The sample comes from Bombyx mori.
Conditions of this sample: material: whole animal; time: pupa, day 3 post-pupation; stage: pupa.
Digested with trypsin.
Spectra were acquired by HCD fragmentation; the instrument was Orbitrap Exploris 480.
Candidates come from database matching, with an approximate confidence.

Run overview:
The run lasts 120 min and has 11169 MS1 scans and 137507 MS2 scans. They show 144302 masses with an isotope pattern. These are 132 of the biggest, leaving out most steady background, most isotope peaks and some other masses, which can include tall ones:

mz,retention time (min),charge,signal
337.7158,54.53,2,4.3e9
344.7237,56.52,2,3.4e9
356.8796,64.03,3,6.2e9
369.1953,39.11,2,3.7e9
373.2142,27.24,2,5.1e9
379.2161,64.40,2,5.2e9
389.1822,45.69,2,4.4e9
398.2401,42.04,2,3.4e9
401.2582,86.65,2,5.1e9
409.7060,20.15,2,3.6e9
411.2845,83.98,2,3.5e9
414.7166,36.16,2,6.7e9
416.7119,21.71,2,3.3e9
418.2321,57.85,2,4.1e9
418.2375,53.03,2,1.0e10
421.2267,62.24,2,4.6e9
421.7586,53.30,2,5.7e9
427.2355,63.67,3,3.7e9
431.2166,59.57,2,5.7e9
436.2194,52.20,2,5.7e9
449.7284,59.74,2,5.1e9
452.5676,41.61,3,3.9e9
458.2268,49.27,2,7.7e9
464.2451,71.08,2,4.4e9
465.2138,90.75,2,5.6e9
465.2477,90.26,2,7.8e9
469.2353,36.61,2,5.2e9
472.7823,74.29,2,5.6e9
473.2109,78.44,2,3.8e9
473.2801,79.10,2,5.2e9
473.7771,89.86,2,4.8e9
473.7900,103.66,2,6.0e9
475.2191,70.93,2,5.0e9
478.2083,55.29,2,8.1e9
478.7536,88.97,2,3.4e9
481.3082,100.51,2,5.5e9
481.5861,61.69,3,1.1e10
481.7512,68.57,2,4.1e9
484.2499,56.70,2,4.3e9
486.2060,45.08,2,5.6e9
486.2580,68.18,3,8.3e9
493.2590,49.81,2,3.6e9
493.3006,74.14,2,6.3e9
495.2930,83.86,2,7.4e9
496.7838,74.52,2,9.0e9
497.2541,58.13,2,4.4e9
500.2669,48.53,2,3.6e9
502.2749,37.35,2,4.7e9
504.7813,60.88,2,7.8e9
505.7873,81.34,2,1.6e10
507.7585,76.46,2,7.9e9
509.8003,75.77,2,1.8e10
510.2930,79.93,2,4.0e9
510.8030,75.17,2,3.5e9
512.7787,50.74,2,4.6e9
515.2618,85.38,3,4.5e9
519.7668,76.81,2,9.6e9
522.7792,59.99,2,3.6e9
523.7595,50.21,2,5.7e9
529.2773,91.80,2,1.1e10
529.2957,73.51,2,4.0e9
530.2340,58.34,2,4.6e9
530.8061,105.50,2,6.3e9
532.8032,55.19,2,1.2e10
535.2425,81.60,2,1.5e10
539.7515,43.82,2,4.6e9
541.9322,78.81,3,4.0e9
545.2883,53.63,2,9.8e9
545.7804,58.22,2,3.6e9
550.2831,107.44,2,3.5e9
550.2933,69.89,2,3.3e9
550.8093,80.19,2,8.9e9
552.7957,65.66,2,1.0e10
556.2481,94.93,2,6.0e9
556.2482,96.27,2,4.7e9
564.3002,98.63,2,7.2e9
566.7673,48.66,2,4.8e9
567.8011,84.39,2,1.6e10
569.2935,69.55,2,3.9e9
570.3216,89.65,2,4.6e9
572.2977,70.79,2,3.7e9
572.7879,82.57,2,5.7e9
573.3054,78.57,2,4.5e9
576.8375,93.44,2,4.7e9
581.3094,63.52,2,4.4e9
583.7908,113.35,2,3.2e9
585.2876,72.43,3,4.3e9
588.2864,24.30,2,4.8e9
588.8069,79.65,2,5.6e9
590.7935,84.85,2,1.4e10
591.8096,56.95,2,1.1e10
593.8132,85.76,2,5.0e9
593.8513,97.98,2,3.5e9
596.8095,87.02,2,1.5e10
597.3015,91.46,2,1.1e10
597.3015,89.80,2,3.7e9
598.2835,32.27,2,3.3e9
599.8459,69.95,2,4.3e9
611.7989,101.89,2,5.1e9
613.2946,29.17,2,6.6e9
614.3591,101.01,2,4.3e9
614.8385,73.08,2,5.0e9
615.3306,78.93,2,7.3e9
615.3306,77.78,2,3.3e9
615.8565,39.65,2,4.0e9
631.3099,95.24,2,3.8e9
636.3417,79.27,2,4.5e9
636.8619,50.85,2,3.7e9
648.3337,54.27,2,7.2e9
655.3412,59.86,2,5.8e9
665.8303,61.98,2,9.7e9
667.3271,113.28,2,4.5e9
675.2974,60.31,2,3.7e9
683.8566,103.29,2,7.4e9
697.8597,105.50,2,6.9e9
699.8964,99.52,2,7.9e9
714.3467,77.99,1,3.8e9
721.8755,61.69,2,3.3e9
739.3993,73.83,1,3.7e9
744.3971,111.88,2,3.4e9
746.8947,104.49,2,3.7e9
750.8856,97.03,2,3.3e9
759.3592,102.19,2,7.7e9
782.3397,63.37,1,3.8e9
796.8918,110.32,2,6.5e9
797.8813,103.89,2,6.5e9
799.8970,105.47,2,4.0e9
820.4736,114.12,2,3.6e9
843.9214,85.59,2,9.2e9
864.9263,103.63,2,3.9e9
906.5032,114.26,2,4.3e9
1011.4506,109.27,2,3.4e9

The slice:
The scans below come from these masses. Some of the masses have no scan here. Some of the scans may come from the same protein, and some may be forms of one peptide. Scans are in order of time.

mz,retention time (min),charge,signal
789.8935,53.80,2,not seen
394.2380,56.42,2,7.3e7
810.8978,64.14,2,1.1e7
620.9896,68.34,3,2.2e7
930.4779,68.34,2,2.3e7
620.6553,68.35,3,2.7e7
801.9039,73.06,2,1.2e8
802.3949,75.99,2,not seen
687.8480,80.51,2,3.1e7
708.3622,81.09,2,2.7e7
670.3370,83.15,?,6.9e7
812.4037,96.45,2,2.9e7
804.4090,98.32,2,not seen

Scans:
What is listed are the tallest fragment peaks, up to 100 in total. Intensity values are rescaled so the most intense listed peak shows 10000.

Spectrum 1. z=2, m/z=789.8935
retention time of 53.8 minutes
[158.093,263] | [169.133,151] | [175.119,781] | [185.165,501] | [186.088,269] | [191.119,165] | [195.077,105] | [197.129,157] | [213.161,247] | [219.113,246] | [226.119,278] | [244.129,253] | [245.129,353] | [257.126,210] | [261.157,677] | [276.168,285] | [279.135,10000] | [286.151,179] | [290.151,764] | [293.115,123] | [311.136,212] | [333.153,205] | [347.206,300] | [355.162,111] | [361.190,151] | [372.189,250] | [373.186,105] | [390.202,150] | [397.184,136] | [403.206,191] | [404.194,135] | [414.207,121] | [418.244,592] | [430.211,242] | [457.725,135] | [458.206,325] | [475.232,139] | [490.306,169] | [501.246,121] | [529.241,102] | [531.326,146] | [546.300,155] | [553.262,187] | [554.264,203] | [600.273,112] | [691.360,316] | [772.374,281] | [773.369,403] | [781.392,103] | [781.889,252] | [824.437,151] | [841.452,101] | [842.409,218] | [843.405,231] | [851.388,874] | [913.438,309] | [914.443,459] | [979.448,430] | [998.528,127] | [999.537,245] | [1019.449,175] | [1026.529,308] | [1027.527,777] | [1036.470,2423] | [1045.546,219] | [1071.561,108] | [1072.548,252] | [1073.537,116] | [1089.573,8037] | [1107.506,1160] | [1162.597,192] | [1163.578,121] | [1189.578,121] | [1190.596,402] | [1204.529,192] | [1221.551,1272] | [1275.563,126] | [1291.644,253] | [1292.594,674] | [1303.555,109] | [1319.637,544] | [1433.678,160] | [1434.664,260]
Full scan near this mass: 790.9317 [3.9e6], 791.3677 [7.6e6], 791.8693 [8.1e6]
Identified fragments:
261.16  y2
390.20  y3
553.26  y4
186.09  b2
600.27  b5
842.41  b7
913.44  b8
1026.53  b9
1189.58  b10
244.13  y2-NH3
372.19  y3-H2O
158.09  a2
998.53  a9
781.39  precursor-NH3++
Candidate peptides:
1) ANREEIEALYENK 90%
Protein: Lamin Dm0 (101743323, A0A8R1WPW6)

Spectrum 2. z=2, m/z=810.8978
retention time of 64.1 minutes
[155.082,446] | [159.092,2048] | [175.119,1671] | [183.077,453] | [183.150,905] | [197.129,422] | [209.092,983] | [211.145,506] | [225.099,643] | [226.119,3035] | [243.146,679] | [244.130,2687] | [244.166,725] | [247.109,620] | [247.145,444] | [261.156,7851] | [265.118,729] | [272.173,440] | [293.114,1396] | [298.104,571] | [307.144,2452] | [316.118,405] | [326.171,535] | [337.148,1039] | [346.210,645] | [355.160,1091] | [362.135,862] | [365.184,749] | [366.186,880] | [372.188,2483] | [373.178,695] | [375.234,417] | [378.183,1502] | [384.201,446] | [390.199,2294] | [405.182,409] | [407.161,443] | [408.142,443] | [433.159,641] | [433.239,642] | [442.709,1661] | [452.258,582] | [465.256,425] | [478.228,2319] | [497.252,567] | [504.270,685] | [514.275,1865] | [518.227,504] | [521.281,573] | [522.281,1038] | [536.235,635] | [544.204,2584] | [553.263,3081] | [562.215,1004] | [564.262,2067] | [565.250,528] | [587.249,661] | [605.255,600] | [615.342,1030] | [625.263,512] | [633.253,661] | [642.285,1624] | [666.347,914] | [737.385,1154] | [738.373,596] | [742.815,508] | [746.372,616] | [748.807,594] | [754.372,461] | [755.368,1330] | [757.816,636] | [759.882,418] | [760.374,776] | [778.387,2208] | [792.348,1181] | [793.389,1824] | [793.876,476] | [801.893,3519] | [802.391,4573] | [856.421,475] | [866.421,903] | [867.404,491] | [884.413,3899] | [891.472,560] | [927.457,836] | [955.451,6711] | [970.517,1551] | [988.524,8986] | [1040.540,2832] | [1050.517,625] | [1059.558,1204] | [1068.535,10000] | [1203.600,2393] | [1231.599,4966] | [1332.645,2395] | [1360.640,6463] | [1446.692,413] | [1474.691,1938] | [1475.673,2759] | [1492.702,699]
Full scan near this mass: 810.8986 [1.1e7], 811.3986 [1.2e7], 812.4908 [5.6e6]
Compared with scan 1, the neutral mass is about 42.01 Da heavier. Recurring here: that scan's y2, y3 and y4. Moved by the same mass: that scan's b5 to 642.29, b7 to 884.41, b8 to 955.45, b9 to 1068.54, b10 to 1231.60.
Identified fragments:
261.16  y2
390.20  y3
553.26  y4
666.35  y5
737.39  y6
866.42  y7
754.37  y12++
384.20  b3
642.29  b5
755.37  b6
884.41  b7
442.71  b7++
955.45  b8
478.23  b8++
1068.54  b9
1231.60  b10
1360.64  b11
1474.69  b12
243.15  y2-H2O
244.13  y2-NH3
372.19  y3-H2O
536.24  y4-NH3
366.19  b3-H2O
625.26  b5-NH3
1050.52  b9-H2O
856.42  a7
927.46  a8
1040.54  a9
1203.60  a10
1332.65  a11
1446.69  a12
801.89  precursor-H2O++
802.39  precursor-NH3++
265.12  int YE-CO
293.11  int YE
Candidate peptides:
1) (ac)-ANREEIEALYENK 80%
Protein: Lamin Dm0 (101743323, A0A8R1WPW6), if the peptide is right

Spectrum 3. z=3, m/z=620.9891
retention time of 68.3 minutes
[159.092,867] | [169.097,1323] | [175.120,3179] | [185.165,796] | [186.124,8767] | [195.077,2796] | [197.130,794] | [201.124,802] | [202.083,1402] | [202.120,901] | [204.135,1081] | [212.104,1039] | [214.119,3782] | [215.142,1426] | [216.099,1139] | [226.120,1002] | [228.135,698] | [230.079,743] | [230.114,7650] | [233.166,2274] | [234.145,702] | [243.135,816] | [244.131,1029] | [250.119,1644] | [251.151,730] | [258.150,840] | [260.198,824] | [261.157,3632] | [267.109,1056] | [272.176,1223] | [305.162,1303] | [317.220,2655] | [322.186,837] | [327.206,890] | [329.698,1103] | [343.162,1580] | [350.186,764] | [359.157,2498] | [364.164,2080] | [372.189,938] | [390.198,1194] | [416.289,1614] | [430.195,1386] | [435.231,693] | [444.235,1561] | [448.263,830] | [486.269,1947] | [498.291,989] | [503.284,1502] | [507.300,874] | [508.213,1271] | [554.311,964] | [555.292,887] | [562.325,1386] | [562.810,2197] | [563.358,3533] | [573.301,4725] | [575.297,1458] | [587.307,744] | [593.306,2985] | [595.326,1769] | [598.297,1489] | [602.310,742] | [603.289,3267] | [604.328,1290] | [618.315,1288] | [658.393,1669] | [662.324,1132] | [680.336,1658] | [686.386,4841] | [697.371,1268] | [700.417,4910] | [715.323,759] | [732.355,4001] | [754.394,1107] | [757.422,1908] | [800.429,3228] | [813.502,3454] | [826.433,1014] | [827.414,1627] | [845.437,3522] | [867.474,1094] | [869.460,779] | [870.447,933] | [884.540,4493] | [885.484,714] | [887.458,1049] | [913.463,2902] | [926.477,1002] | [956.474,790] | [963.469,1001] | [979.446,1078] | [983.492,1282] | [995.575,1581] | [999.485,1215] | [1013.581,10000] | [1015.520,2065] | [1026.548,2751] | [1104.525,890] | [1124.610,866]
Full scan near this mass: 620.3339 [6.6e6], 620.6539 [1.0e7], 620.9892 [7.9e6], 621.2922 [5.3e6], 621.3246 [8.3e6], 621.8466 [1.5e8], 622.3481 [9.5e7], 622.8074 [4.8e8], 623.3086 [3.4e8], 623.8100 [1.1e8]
Identified fragments:
261.16  y2
390.20  y3
503.28  y4
618.32  y5
732.36  y6
845.44  y7
186.12  b3++
486.27  b4
573.30  b5
686.39  b6
800.43  b7
887.46  b8
444.24  b8++
1015.52  b9
244.13  y2-NH3
372.19  y3-H2O
715.32  y6-NH3
956.47  y8-NH3
555.29  b5-H2O
435.23  b8-H2O++
658.39  a6
343.16  int LND
430.20  int DSLN
Candidate peptides:
1) TRIDSLNSQLNDLENK isolated at M+1 99%
Protein: Lamin Dm0 (101743323, A0A8R1WPW6)

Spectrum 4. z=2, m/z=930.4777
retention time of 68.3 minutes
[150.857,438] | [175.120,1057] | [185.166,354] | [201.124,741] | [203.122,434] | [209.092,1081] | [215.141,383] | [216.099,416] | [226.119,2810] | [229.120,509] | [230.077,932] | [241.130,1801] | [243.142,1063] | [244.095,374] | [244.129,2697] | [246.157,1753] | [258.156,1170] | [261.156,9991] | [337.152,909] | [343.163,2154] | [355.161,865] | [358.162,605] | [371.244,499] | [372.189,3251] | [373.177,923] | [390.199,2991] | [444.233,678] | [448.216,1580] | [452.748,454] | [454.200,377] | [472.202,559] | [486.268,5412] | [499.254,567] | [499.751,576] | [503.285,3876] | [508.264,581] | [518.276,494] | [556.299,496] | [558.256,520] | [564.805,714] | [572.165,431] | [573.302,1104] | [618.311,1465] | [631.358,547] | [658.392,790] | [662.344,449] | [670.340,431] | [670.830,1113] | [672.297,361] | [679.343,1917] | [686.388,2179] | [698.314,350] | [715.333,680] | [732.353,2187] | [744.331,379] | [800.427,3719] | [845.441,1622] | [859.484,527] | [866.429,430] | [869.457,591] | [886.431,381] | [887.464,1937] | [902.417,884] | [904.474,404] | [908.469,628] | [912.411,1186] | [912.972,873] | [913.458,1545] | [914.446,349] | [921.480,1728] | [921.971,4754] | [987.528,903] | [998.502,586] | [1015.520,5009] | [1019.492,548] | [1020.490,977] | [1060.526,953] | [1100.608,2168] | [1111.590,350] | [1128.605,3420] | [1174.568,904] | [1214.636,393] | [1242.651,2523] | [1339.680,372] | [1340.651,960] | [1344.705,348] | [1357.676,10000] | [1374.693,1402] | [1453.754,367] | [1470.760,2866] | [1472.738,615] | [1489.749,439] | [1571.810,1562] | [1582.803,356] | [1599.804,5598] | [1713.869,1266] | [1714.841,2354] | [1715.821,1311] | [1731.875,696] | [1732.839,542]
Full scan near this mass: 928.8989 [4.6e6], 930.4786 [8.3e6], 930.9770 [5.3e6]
Identified fragments:
261.16  y2
390.20  y3
503.29  y4
618.31  y5
732.35  y6
845.44  y7
1060.53  y9
1174.57  y10
1374.69  y12
258.16  b2
371.24  b3
486.27  b4
573.30  b5
686.39  b6
800.43  b7
887.46  b8
444.23  b8++
1015.52  b9
508.26  b9++
1128.61  b10
564.81  b10++
1242.65  b11
1357.68  b12
679.34  b12++
1470.76  b13
1599.80  b14
1713.87  b15
244.13  y2-NH3
372.19  y3-H2O
373.18  y3-NH3
715.33  y6-NH3
241.13  b2-NH3
869.46  b8-H2O
998.50  b9-NH3
499.25  b9-H2O++
499.75  b9-NH3++
1111.59  b10-NH3
556.30  b10-NH3++
1339.68  b12-H2O
1340.65  b12-NH3
670.34  b12-H2O++
670.83  b12-NH3++
1453.75  b13-NH3
658.39  a6
987.53  a9
1100.61  a10
1571.81  a14
921.48  precursor-H2O++
921.97  precursor-NH3++
201.12  int SL
216.10  int SQ
229.12  int ID
230.08  int ND
244.10  int EN
343.16  int LND
358.16  int DLE
472.20  int NDLE
Candidate peptides:
1) TRIDSLNSQLNDLENK 99%
Protein: Lamin Dm0 (101743323, A0A8R1WPW6)

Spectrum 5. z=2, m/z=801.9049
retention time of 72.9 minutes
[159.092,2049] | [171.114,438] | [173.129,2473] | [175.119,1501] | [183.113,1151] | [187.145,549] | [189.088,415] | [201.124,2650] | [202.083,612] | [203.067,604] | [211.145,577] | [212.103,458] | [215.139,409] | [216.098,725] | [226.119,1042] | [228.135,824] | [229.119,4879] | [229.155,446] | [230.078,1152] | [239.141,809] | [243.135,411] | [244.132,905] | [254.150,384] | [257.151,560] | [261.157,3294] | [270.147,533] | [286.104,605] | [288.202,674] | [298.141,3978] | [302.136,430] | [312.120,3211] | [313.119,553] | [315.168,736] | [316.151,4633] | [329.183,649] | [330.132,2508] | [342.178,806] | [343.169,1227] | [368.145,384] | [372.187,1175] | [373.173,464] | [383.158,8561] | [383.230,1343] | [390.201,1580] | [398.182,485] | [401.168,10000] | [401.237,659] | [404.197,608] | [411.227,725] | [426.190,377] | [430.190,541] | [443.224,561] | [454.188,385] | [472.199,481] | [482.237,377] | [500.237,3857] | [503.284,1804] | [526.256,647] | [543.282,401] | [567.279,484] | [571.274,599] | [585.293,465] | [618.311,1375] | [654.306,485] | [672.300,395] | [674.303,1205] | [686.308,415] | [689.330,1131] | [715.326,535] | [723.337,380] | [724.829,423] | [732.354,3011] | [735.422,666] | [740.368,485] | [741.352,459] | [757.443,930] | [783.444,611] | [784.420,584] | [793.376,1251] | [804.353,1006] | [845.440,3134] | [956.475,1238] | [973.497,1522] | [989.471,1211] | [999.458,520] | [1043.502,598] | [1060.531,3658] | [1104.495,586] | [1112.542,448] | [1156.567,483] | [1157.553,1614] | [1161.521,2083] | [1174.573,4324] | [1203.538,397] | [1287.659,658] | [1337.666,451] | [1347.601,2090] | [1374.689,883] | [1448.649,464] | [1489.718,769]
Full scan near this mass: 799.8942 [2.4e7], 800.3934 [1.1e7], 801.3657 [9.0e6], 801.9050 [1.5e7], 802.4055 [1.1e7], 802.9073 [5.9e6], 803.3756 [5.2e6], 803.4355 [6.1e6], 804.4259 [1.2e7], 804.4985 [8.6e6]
Against scan 4, the neutral mass is about 257.15 Da lighter. Recurring here: scan 4's y3, y4, y5, y6, y7, y9, y10 and y12. Shifted by that mass: that scan's b4 to 229.12 (b2 here), b5 to 316.15 (b3 here), b7 to 543.28 (b5 here).
Identified fragments:
261.16  y2
390.20  y3
503.28  y4
618.31  y5
732.35  y6
845.44  y7
973.50  y8
1060.53  y9
1174.57  y10
1287.66  y11
1374.69  y12
1489.72  y13
229.12  b2
316.15  b3
543.28  b5
244.13  y2-NH3
372.19  y3-H2O
373.17  y3-NH3
715.33  y6-NH3
956.48  y8-NH3
1043.50  y9-NH3
1156.57  y10-H2O
1157.55  y10-NH3
298.14  b3-H2O
411.23  b4-H2O
526.26  b5-NH3
201.12  a2
202.08  int NS
203.07  int DS
215.14  int LE-CO
216.10  int SQ
228.14  int LN
230.08  int ND
243.14  int LE
315.17  int SLN
329.18  int SQL
443.22  int LNSQ
Candidate peptides:
1) IDSLNSQLNDLENK 99%
Protein: Lamin Dm0 (101743323, A0A8R1WPW6)

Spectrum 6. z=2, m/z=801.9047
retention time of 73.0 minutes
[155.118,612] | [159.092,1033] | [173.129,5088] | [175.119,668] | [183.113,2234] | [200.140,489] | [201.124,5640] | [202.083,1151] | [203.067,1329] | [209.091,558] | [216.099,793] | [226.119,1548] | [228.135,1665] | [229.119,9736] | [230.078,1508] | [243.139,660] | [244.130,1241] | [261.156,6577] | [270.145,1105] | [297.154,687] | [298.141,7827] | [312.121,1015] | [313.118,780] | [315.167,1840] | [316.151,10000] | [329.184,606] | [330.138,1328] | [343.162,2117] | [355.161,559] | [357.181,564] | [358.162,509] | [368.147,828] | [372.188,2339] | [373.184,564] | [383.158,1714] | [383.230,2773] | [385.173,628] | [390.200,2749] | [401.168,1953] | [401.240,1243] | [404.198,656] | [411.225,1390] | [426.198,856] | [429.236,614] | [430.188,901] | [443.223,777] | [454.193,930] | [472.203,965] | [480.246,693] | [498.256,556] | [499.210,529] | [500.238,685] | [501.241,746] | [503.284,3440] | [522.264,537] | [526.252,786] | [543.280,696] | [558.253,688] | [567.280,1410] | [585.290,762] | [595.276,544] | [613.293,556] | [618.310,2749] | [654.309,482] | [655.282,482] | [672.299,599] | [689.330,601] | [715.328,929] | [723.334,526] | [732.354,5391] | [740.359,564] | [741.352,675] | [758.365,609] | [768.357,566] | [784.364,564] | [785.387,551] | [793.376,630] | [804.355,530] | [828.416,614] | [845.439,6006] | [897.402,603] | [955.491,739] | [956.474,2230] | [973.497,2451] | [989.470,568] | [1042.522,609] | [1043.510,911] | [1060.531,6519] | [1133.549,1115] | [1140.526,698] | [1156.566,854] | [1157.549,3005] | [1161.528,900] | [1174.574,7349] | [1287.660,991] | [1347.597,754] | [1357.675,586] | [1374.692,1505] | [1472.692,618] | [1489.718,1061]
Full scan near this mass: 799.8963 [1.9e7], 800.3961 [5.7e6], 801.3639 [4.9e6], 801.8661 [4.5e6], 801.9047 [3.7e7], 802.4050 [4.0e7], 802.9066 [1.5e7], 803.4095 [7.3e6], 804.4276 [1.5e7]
Same precursor as scan 5 and at about the same time. Shared peaks include scan 5's y6, y7, y8, y9, y10, y11, y12 and y13.
Identified fragments:
261.16  y2
390.20  y3
503.28  y4
618.31  y5
732.35  y6
845.44  y7
973.50  y8
1060.53  y9
1174.57  y10
1287.66  y11
1374.69  y12
1489.72  y13
229.12  b2
316.15  b3
429.24  b4
543.28  b5
758.37  b7
244.13  y2-NH3
372.19  y3-H2O
715.33  y6-NH3
828.42  y7-NH3
955.49  y8-H2O
956.47  y8-NH3
1042.52  y9-H2O
1043.51  y9-NH3
1156.57  y10-H2O
1157.55  y10-NH3
1357.68  y12-NH3
1472.69  y13-NH3
298.14  b3-H2O
411.23  b4-H2O
526.25  b5-NH3
740.36  b7-H2O
201.12  a2
401.24  a4
200.14  int LN-CO
202.08  int NS
203.07  int DS
216.10  int SQ
228.14  int LN
230.08  int ND
315.17  int SLN
329.18  int SQL
343.16  int LND
358.16  int DLE
443.22  int LNSQ
472.20  int NDLE
Candidate peptides:
1) IDSLNSQLNDLENK 99%
Protein: Lamin Dm0 (101743323, A0A8R1WPW6)

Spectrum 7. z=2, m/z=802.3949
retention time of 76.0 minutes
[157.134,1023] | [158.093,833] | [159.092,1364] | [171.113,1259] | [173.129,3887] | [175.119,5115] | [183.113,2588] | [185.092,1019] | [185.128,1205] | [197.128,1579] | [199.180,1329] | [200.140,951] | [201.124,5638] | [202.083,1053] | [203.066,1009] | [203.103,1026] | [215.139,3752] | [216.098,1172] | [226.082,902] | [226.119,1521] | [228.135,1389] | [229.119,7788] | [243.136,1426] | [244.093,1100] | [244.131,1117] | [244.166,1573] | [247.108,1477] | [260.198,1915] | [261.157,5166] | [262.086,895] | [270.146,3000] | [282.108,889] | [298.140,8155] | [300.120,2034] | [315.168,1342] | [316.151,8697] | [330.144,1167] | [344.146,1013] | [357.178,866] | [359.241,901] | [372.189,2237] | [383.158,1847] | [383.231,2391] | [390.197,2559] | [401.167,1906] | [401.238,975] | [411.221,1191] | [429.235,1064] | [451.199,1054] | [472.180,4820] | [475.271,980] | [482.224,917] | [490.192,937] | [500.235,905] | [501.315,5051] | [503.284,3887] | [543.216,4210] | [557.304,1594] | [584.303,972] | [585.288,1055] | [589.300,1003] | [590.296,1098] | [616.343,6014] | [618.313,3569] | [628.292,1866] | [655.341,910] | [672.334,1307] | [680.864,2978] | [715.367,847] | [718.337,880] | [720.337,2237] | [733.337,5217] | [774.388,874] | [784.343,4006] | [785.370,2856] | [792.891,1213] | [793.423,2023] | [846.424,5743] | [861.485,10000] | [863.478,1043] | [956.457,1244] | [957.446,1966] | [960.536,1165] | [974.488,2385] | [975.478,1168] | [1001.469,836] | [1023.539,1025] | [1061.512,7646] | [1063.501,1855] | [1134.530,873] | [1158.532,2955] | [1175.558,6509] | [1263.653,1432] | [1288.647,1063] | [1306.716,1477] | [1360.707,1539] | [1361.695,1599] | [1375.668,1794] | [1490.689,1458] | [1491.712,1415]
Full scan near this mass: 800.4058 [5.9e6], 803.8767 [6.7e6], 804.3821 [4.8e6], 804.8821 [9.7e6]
Relative to scan 5, this peptide measures about 0.98 Da heavier. Recurring here: scan 5's b2, b3, y2, y3, y4 and y5. Shifted by that mass: that scan's y6 to 733.34, y7 to 846.42, y8 to 974.49, y9 to 1061.51, y10 to 1175.56.
Identified fragments:
261.16  y2
390.20  y3
503.28  y4
618.31  y5
733.34  y6
846.42  y7
974.49  y8
1061.51  y9
1175.56  y10
1288.65  y11
1375.67  y12
1490.69  y13
229.12  b2
316.15  b3
429.24  b4
244.13  y2-NH3
372.19  y3-H2O
957.45  y8-NH3
1158.53  y10-NH3
298.14  b3-H2O
411.22  b4-H2O
201.12  a2
401.24  a4
315.17  int SLN
330.14  int NSQ
344.15  int LN(deam)D
357.18  int QLN(deam)
Candidate peptides:
1) IDSLNSQLN(deam)DLENK 99%
Protein: Lamin Dm0 (101743323, A0A8R1WPW6)

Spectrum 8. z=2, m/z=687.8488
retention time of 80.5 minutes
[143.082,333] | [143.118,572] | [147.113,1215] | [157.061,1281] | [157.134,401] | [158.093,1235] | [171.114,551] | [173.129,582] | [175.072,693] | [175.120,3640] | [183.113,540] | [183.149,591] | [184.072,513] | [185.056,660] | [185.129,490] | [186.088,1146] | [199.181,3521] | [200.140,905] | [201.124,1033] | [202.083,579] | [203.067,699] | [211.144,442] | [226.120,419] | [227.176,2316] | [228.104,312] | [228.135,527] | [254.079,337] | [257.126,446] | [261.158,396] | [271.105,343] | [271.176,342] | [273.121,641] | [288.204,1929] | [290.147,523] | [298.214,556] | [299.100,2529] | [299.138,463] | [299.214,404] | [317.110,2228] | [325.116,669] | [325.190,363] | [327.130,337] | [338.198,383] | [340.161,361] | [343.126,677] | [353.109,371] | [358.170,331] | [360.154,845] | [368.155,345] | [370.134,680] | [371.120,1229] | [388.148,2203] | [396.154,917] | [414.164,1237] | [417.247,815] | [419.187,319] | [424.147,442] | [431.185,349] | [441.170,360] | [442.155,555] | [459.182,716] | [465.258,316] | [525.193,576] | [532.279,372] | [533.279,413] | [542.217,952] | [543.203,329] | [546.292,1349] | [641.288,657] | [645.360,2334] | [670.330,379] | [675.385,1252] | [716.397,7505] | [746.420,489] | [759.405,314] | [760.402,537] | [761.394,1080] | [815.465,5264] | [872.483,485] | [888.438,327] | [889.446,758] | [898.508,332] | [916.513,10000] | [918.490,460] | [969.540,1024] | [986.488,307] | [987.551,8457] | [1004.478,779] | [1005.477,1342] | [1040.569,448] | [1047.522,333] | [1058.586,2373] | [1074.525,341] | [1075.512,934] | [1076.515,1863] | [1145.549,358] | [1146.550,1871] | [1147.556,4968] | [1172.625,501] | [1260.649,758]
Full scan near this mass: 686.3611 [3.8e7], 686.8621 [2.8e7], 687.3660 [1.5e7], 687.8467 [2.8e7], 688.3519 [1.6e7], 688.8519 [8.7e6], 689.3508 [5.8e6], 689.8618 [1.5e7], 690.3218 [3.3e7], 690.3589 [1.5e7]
Identified fragments:
175.12  y1
288.20  y2
417.25  y3
546.29  y4
645.36  y5
716.40  y6
815.47  y7
916.51  y8
987.55  y9
1058.59  y10
1260.65  y12
202.08  b2
317.11  b3
388.15  b4
459.18  b5
158.09  y1-NH3
271.18  y2-NH3
898.51  y8-H2O
969.54  y9-H2O
1040.57  y10-H2O
184.07  b2-H2O
185.06  b2-NH3
299.10  b3-H2O
370.13  b4-H2O
371.12  b4-NH3
441.17  b5-H2O
442.16  b5-NH3
543.20  b6-NH3
641.29  b7-H2O
360.15  a4
143.08  int AA
143.12  int VA-CO
171.11  int VA
173.13  int TV-CO
175.07  int SN(deam)-CO
183.11  int TV-H2O
201.12  int TV
203.07  int SN(deam)
Candidate peptides:
1) NSN(deam)AATVAVEELR 65%
2) N(deam)SNAATVAVEELR 30%
Too few site-determining ions to place the modification firmly.
Protein: Lamin Dm0 (101743323, A0A8R1WPW6)

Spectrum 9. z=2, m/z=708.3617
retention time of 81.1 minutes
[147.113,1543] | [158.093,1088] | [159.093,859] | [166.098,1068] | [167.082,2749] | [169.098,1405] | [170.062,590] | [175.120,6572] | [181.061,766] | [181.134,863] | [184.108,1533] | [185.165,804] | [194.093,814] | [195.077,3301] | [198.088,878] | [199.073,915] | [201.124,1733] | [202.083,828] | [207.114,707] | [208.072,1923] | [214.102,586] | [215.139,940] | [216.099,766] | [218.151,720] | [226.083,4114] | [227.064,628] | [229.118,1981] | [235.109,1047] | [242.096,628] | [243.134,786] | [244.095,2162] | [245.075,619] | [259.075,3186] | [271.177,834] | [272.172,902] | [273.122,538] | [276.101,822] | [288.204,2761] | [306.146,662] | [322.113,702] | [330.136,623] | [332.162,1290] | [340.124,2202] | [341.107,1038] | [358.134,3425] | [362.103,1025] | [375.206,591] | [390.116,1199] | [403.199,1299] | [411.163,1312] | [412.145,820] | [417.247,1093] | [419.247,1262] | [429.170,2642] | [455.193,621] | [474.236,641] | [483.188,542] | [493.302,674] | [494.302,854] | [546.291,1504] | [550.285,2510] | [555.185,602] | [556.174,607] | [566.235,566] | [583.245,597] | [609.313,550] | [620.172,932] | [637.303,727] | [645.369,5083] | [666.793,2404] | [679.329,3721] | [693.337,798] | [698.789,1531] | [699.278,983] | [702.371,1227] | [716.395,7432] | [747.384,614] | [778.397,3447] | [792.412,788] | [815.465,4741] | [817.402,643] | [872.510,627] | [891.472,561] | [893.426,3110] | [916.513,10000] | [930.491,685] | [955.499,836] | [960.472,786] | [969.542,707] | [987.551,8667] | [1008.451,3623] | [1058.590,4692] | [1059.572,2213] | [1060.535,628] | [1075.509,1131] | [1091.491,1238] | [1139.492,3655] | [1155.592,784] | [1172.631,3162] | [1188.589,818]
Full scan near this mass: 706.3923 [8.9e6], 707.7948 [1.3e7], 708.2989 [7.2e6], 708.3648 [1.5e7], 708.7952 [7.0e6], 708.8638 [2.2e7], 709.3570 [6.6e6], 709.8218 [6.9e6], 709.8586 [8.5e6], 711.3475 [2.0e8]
Identified fragments:
175.12  y1
288.20  y2
417.25  y3
546.29  y4
716.40  y6
815.47  y7
916.51  y8
987.55  y9
1058.59  y10
1172.63  y11
244.10  b2
358.13  b3
429.17  b4
158.09  y1-NH3
271.18  y2-NH3
969.54  y9-H2O
226.08  b2-H2O
227.06  b2-NH3
340.12  b3-H2O
341.11  b3-NH3
411.16  b4-H2O
412.15  b4-NH3
483.19  b5-NH3
583.25  b6-H2O
216.10  a2
201.12  int TV
202.08  int SN
215.14  int EL-CO
229.12  int VE
243.13  int EL
273.12  int SNA
Candidate peptides:
1) (ac)-NSNAATVAVEELR 65%
Protein: Lamin Dm0 (101743323, A0A8R1WPW6), if the peptide is right

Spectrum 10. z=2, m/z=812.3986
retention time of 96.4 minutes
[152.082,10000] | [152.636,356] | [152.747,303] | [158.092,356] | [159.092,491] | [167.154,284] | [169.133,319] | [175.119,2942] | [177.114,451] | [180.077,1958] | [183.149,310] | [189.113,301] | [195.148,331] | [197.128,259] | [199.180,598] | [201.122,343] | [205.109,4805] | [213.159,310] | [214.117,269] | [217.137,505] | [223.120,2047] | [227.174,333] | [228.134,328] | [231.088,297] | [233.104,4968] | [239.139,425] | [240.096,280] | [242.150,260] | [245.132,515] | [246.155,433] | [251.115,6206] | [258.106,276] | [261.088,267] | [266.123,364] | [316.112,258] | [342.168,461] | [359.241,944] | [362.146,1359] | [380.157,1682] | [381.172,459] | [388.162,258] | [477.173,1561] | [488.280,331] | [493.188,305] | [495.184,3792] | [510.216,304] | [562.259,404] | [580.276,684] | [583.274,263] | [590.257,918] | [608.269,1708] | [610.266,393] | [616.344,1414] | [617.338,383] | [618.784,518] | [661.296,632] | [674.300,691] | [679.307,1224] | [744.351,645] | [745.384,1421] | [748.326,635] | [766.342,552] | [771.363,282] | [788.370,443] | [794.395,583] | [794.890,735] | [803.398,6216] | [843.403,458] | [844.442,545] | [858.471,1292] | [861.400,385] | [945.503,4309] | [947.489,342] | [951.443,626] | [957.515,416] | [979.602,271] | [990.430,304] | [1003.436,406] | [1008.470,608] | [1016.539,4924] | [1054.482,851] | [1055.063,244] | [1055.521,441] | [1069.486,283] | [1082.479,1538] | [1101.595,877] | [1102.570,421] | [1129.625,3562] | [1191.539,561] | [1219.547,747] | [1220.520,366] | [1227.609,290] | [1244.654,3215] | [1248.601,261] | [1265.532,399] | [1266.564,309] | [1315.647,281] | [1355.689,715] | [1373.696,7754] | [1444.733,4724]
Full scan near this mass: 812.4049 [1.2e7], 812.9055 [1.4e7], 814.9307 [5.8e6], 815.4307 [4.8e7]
Identified fragments:
175.12  y1
246.16  y2
359.24  y3
488.28  y4
616.34  y5
745.38  y6
858.47  y7
945.50  y8
1016.54  y9
1129.63  y10
1244.65  y11
1373.70  y12
1444.73  y13
180.08  b1
251.12  b2
380.16  b3
495.18  b4
608.27  b5
679.31  b6
766.34  b7
1008.47  b9
158.09  y1-NH3
1355.69  y12-H2O
233.10  b2-H2O
362.15  b3-H2O
477.17  b4-H2O
590.26  b5-H2O
661.30  b6-H2O
748.33  b7-H2O
152.08  a1
223.12  a2
580.28  a5
803.40  precursor-H2O++
201.12  int SL
316.11  int AED
Candidate peptides:
1) (ac)-HAEDLASLEQELAR 90%
Protein: Lamin Dm0 (101743323, A0A8R1WPW6)

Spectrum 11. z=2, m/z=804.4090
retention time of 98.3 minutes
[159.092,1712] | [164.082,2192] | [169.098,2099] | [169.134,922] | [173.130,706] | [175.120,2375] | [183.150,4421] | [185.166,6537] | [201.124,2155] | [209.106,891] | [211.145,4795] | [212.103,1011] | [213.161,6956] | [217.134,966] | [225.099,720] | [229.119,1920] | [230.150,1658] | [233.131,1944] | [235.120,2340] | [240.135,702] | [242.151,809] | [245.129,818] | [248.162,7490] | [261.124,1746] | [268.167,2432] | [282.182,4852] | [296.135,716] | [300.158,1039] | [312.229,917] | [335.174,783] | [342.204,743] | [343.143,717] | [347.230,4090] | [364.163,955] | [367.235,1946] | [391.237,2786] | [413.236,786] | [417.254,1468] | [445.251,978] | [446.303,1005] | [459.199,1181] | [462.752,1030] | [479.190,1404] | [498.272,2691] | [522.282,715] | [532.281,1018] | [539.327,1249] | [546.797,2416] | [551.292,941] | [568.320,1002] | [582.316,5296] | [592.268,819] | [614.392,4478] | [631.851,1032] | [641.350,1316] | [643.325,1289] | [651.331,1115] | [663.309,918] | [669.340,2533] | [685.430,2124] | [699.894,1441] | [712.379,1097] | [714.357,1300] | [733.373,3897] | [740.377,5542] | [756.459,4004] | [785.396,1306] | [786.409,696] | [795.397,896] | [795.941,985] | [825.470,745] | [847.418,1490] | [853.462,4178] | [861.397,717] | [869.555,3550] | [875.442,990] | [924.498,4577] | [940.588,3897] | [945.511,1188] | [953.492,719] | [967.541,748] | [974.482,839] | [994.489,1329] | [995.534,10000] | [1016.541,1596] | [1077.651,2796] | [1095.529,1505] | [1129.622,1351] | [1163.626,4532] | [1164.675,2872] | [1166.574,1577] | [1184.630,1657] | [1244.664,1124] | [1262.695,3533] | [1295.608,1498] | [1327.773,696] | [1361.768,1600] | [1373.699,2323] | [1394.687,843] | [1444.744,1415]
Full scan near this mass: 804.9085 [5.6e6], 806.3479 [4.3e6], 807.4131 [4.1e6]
Identified fragments:
175.12  y1
945.51  y8
1016.54  y9
1129.62  y10
1244.66  y11
1373.70  y12
1444.74  y13
164.08  b1
235.12  b2
364.16  b3
479.19  b4
592.27  b5
663.31  b6
714.36  y13-NH3++
795.40  precursor-H2O++
Candidate peptides:
1) (+26)-HAEDLASLEQELAR 30%
Protein: Lamin Dm0 (101743323, A0A8R1WPW6), if the peptide is right

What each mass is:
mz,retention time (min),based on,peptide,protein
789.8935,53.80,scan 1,ANREEIEALYENK,Lamin Dm0 (A0A8R1WPW6)
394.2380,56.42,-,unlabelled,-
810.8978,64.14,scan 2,(ac)-ANREEIEALYENK (uncertain),"Lamin Dm0 (A0A8R1WPW6), if the peptide is right"
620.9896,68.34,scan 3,TRIDSLNSQLNDLENK isolated at M+1,Lamin Dm0 (A0A8R1WPW6)
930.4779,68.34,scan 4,TRIDSLNSQLNDLENK,Lamin Dm0 (A0A8R1WPW6)
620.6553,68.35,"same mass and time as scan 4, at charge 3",TRIDSLNSQLNDLENK,Lamin Dm0 (A0A8R1WPW6)
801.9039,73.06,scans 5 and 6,IDSLNSQLNDLENK,Lamin Dm0 (A0A8R1WPW6)
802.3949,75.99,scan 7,IDSLNSQLN(deam)DLENK,Lamin Dm0 (A0A8R1WPW6)
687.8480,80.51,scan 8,NSN(deam)AATVAVEELR (site uncertain),Lamin Dm0 (A0A8R1WPW6)
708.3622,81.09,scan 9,(ac)-NSNAATVAVEELR (uncertain),"Lamin Dm0 (A0A8R1WPW6), if the peptide is right"
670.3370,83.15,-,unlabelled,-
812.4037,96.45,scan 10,(ac)-HAEDLASLEQELAR,Lamin Dm0 (A0A8R1WPW6)
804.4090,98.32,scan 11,(+26)-HAEDLASLEQELAR (only a guess),"Lamin Dm0 (A0A8R1WPW6), if the peptide is right"

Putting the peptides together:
- Scans 1, 3, 4, 5, 6, 7, 8 and 10: 5 peptides of Lamin Dm0 (101743323, A0A8R1WPW6). These scans cover residues 287-299, 310-322, 326-341 and 363-376 of its 620 residues. Scans 2, 9 and 11 may belong here too.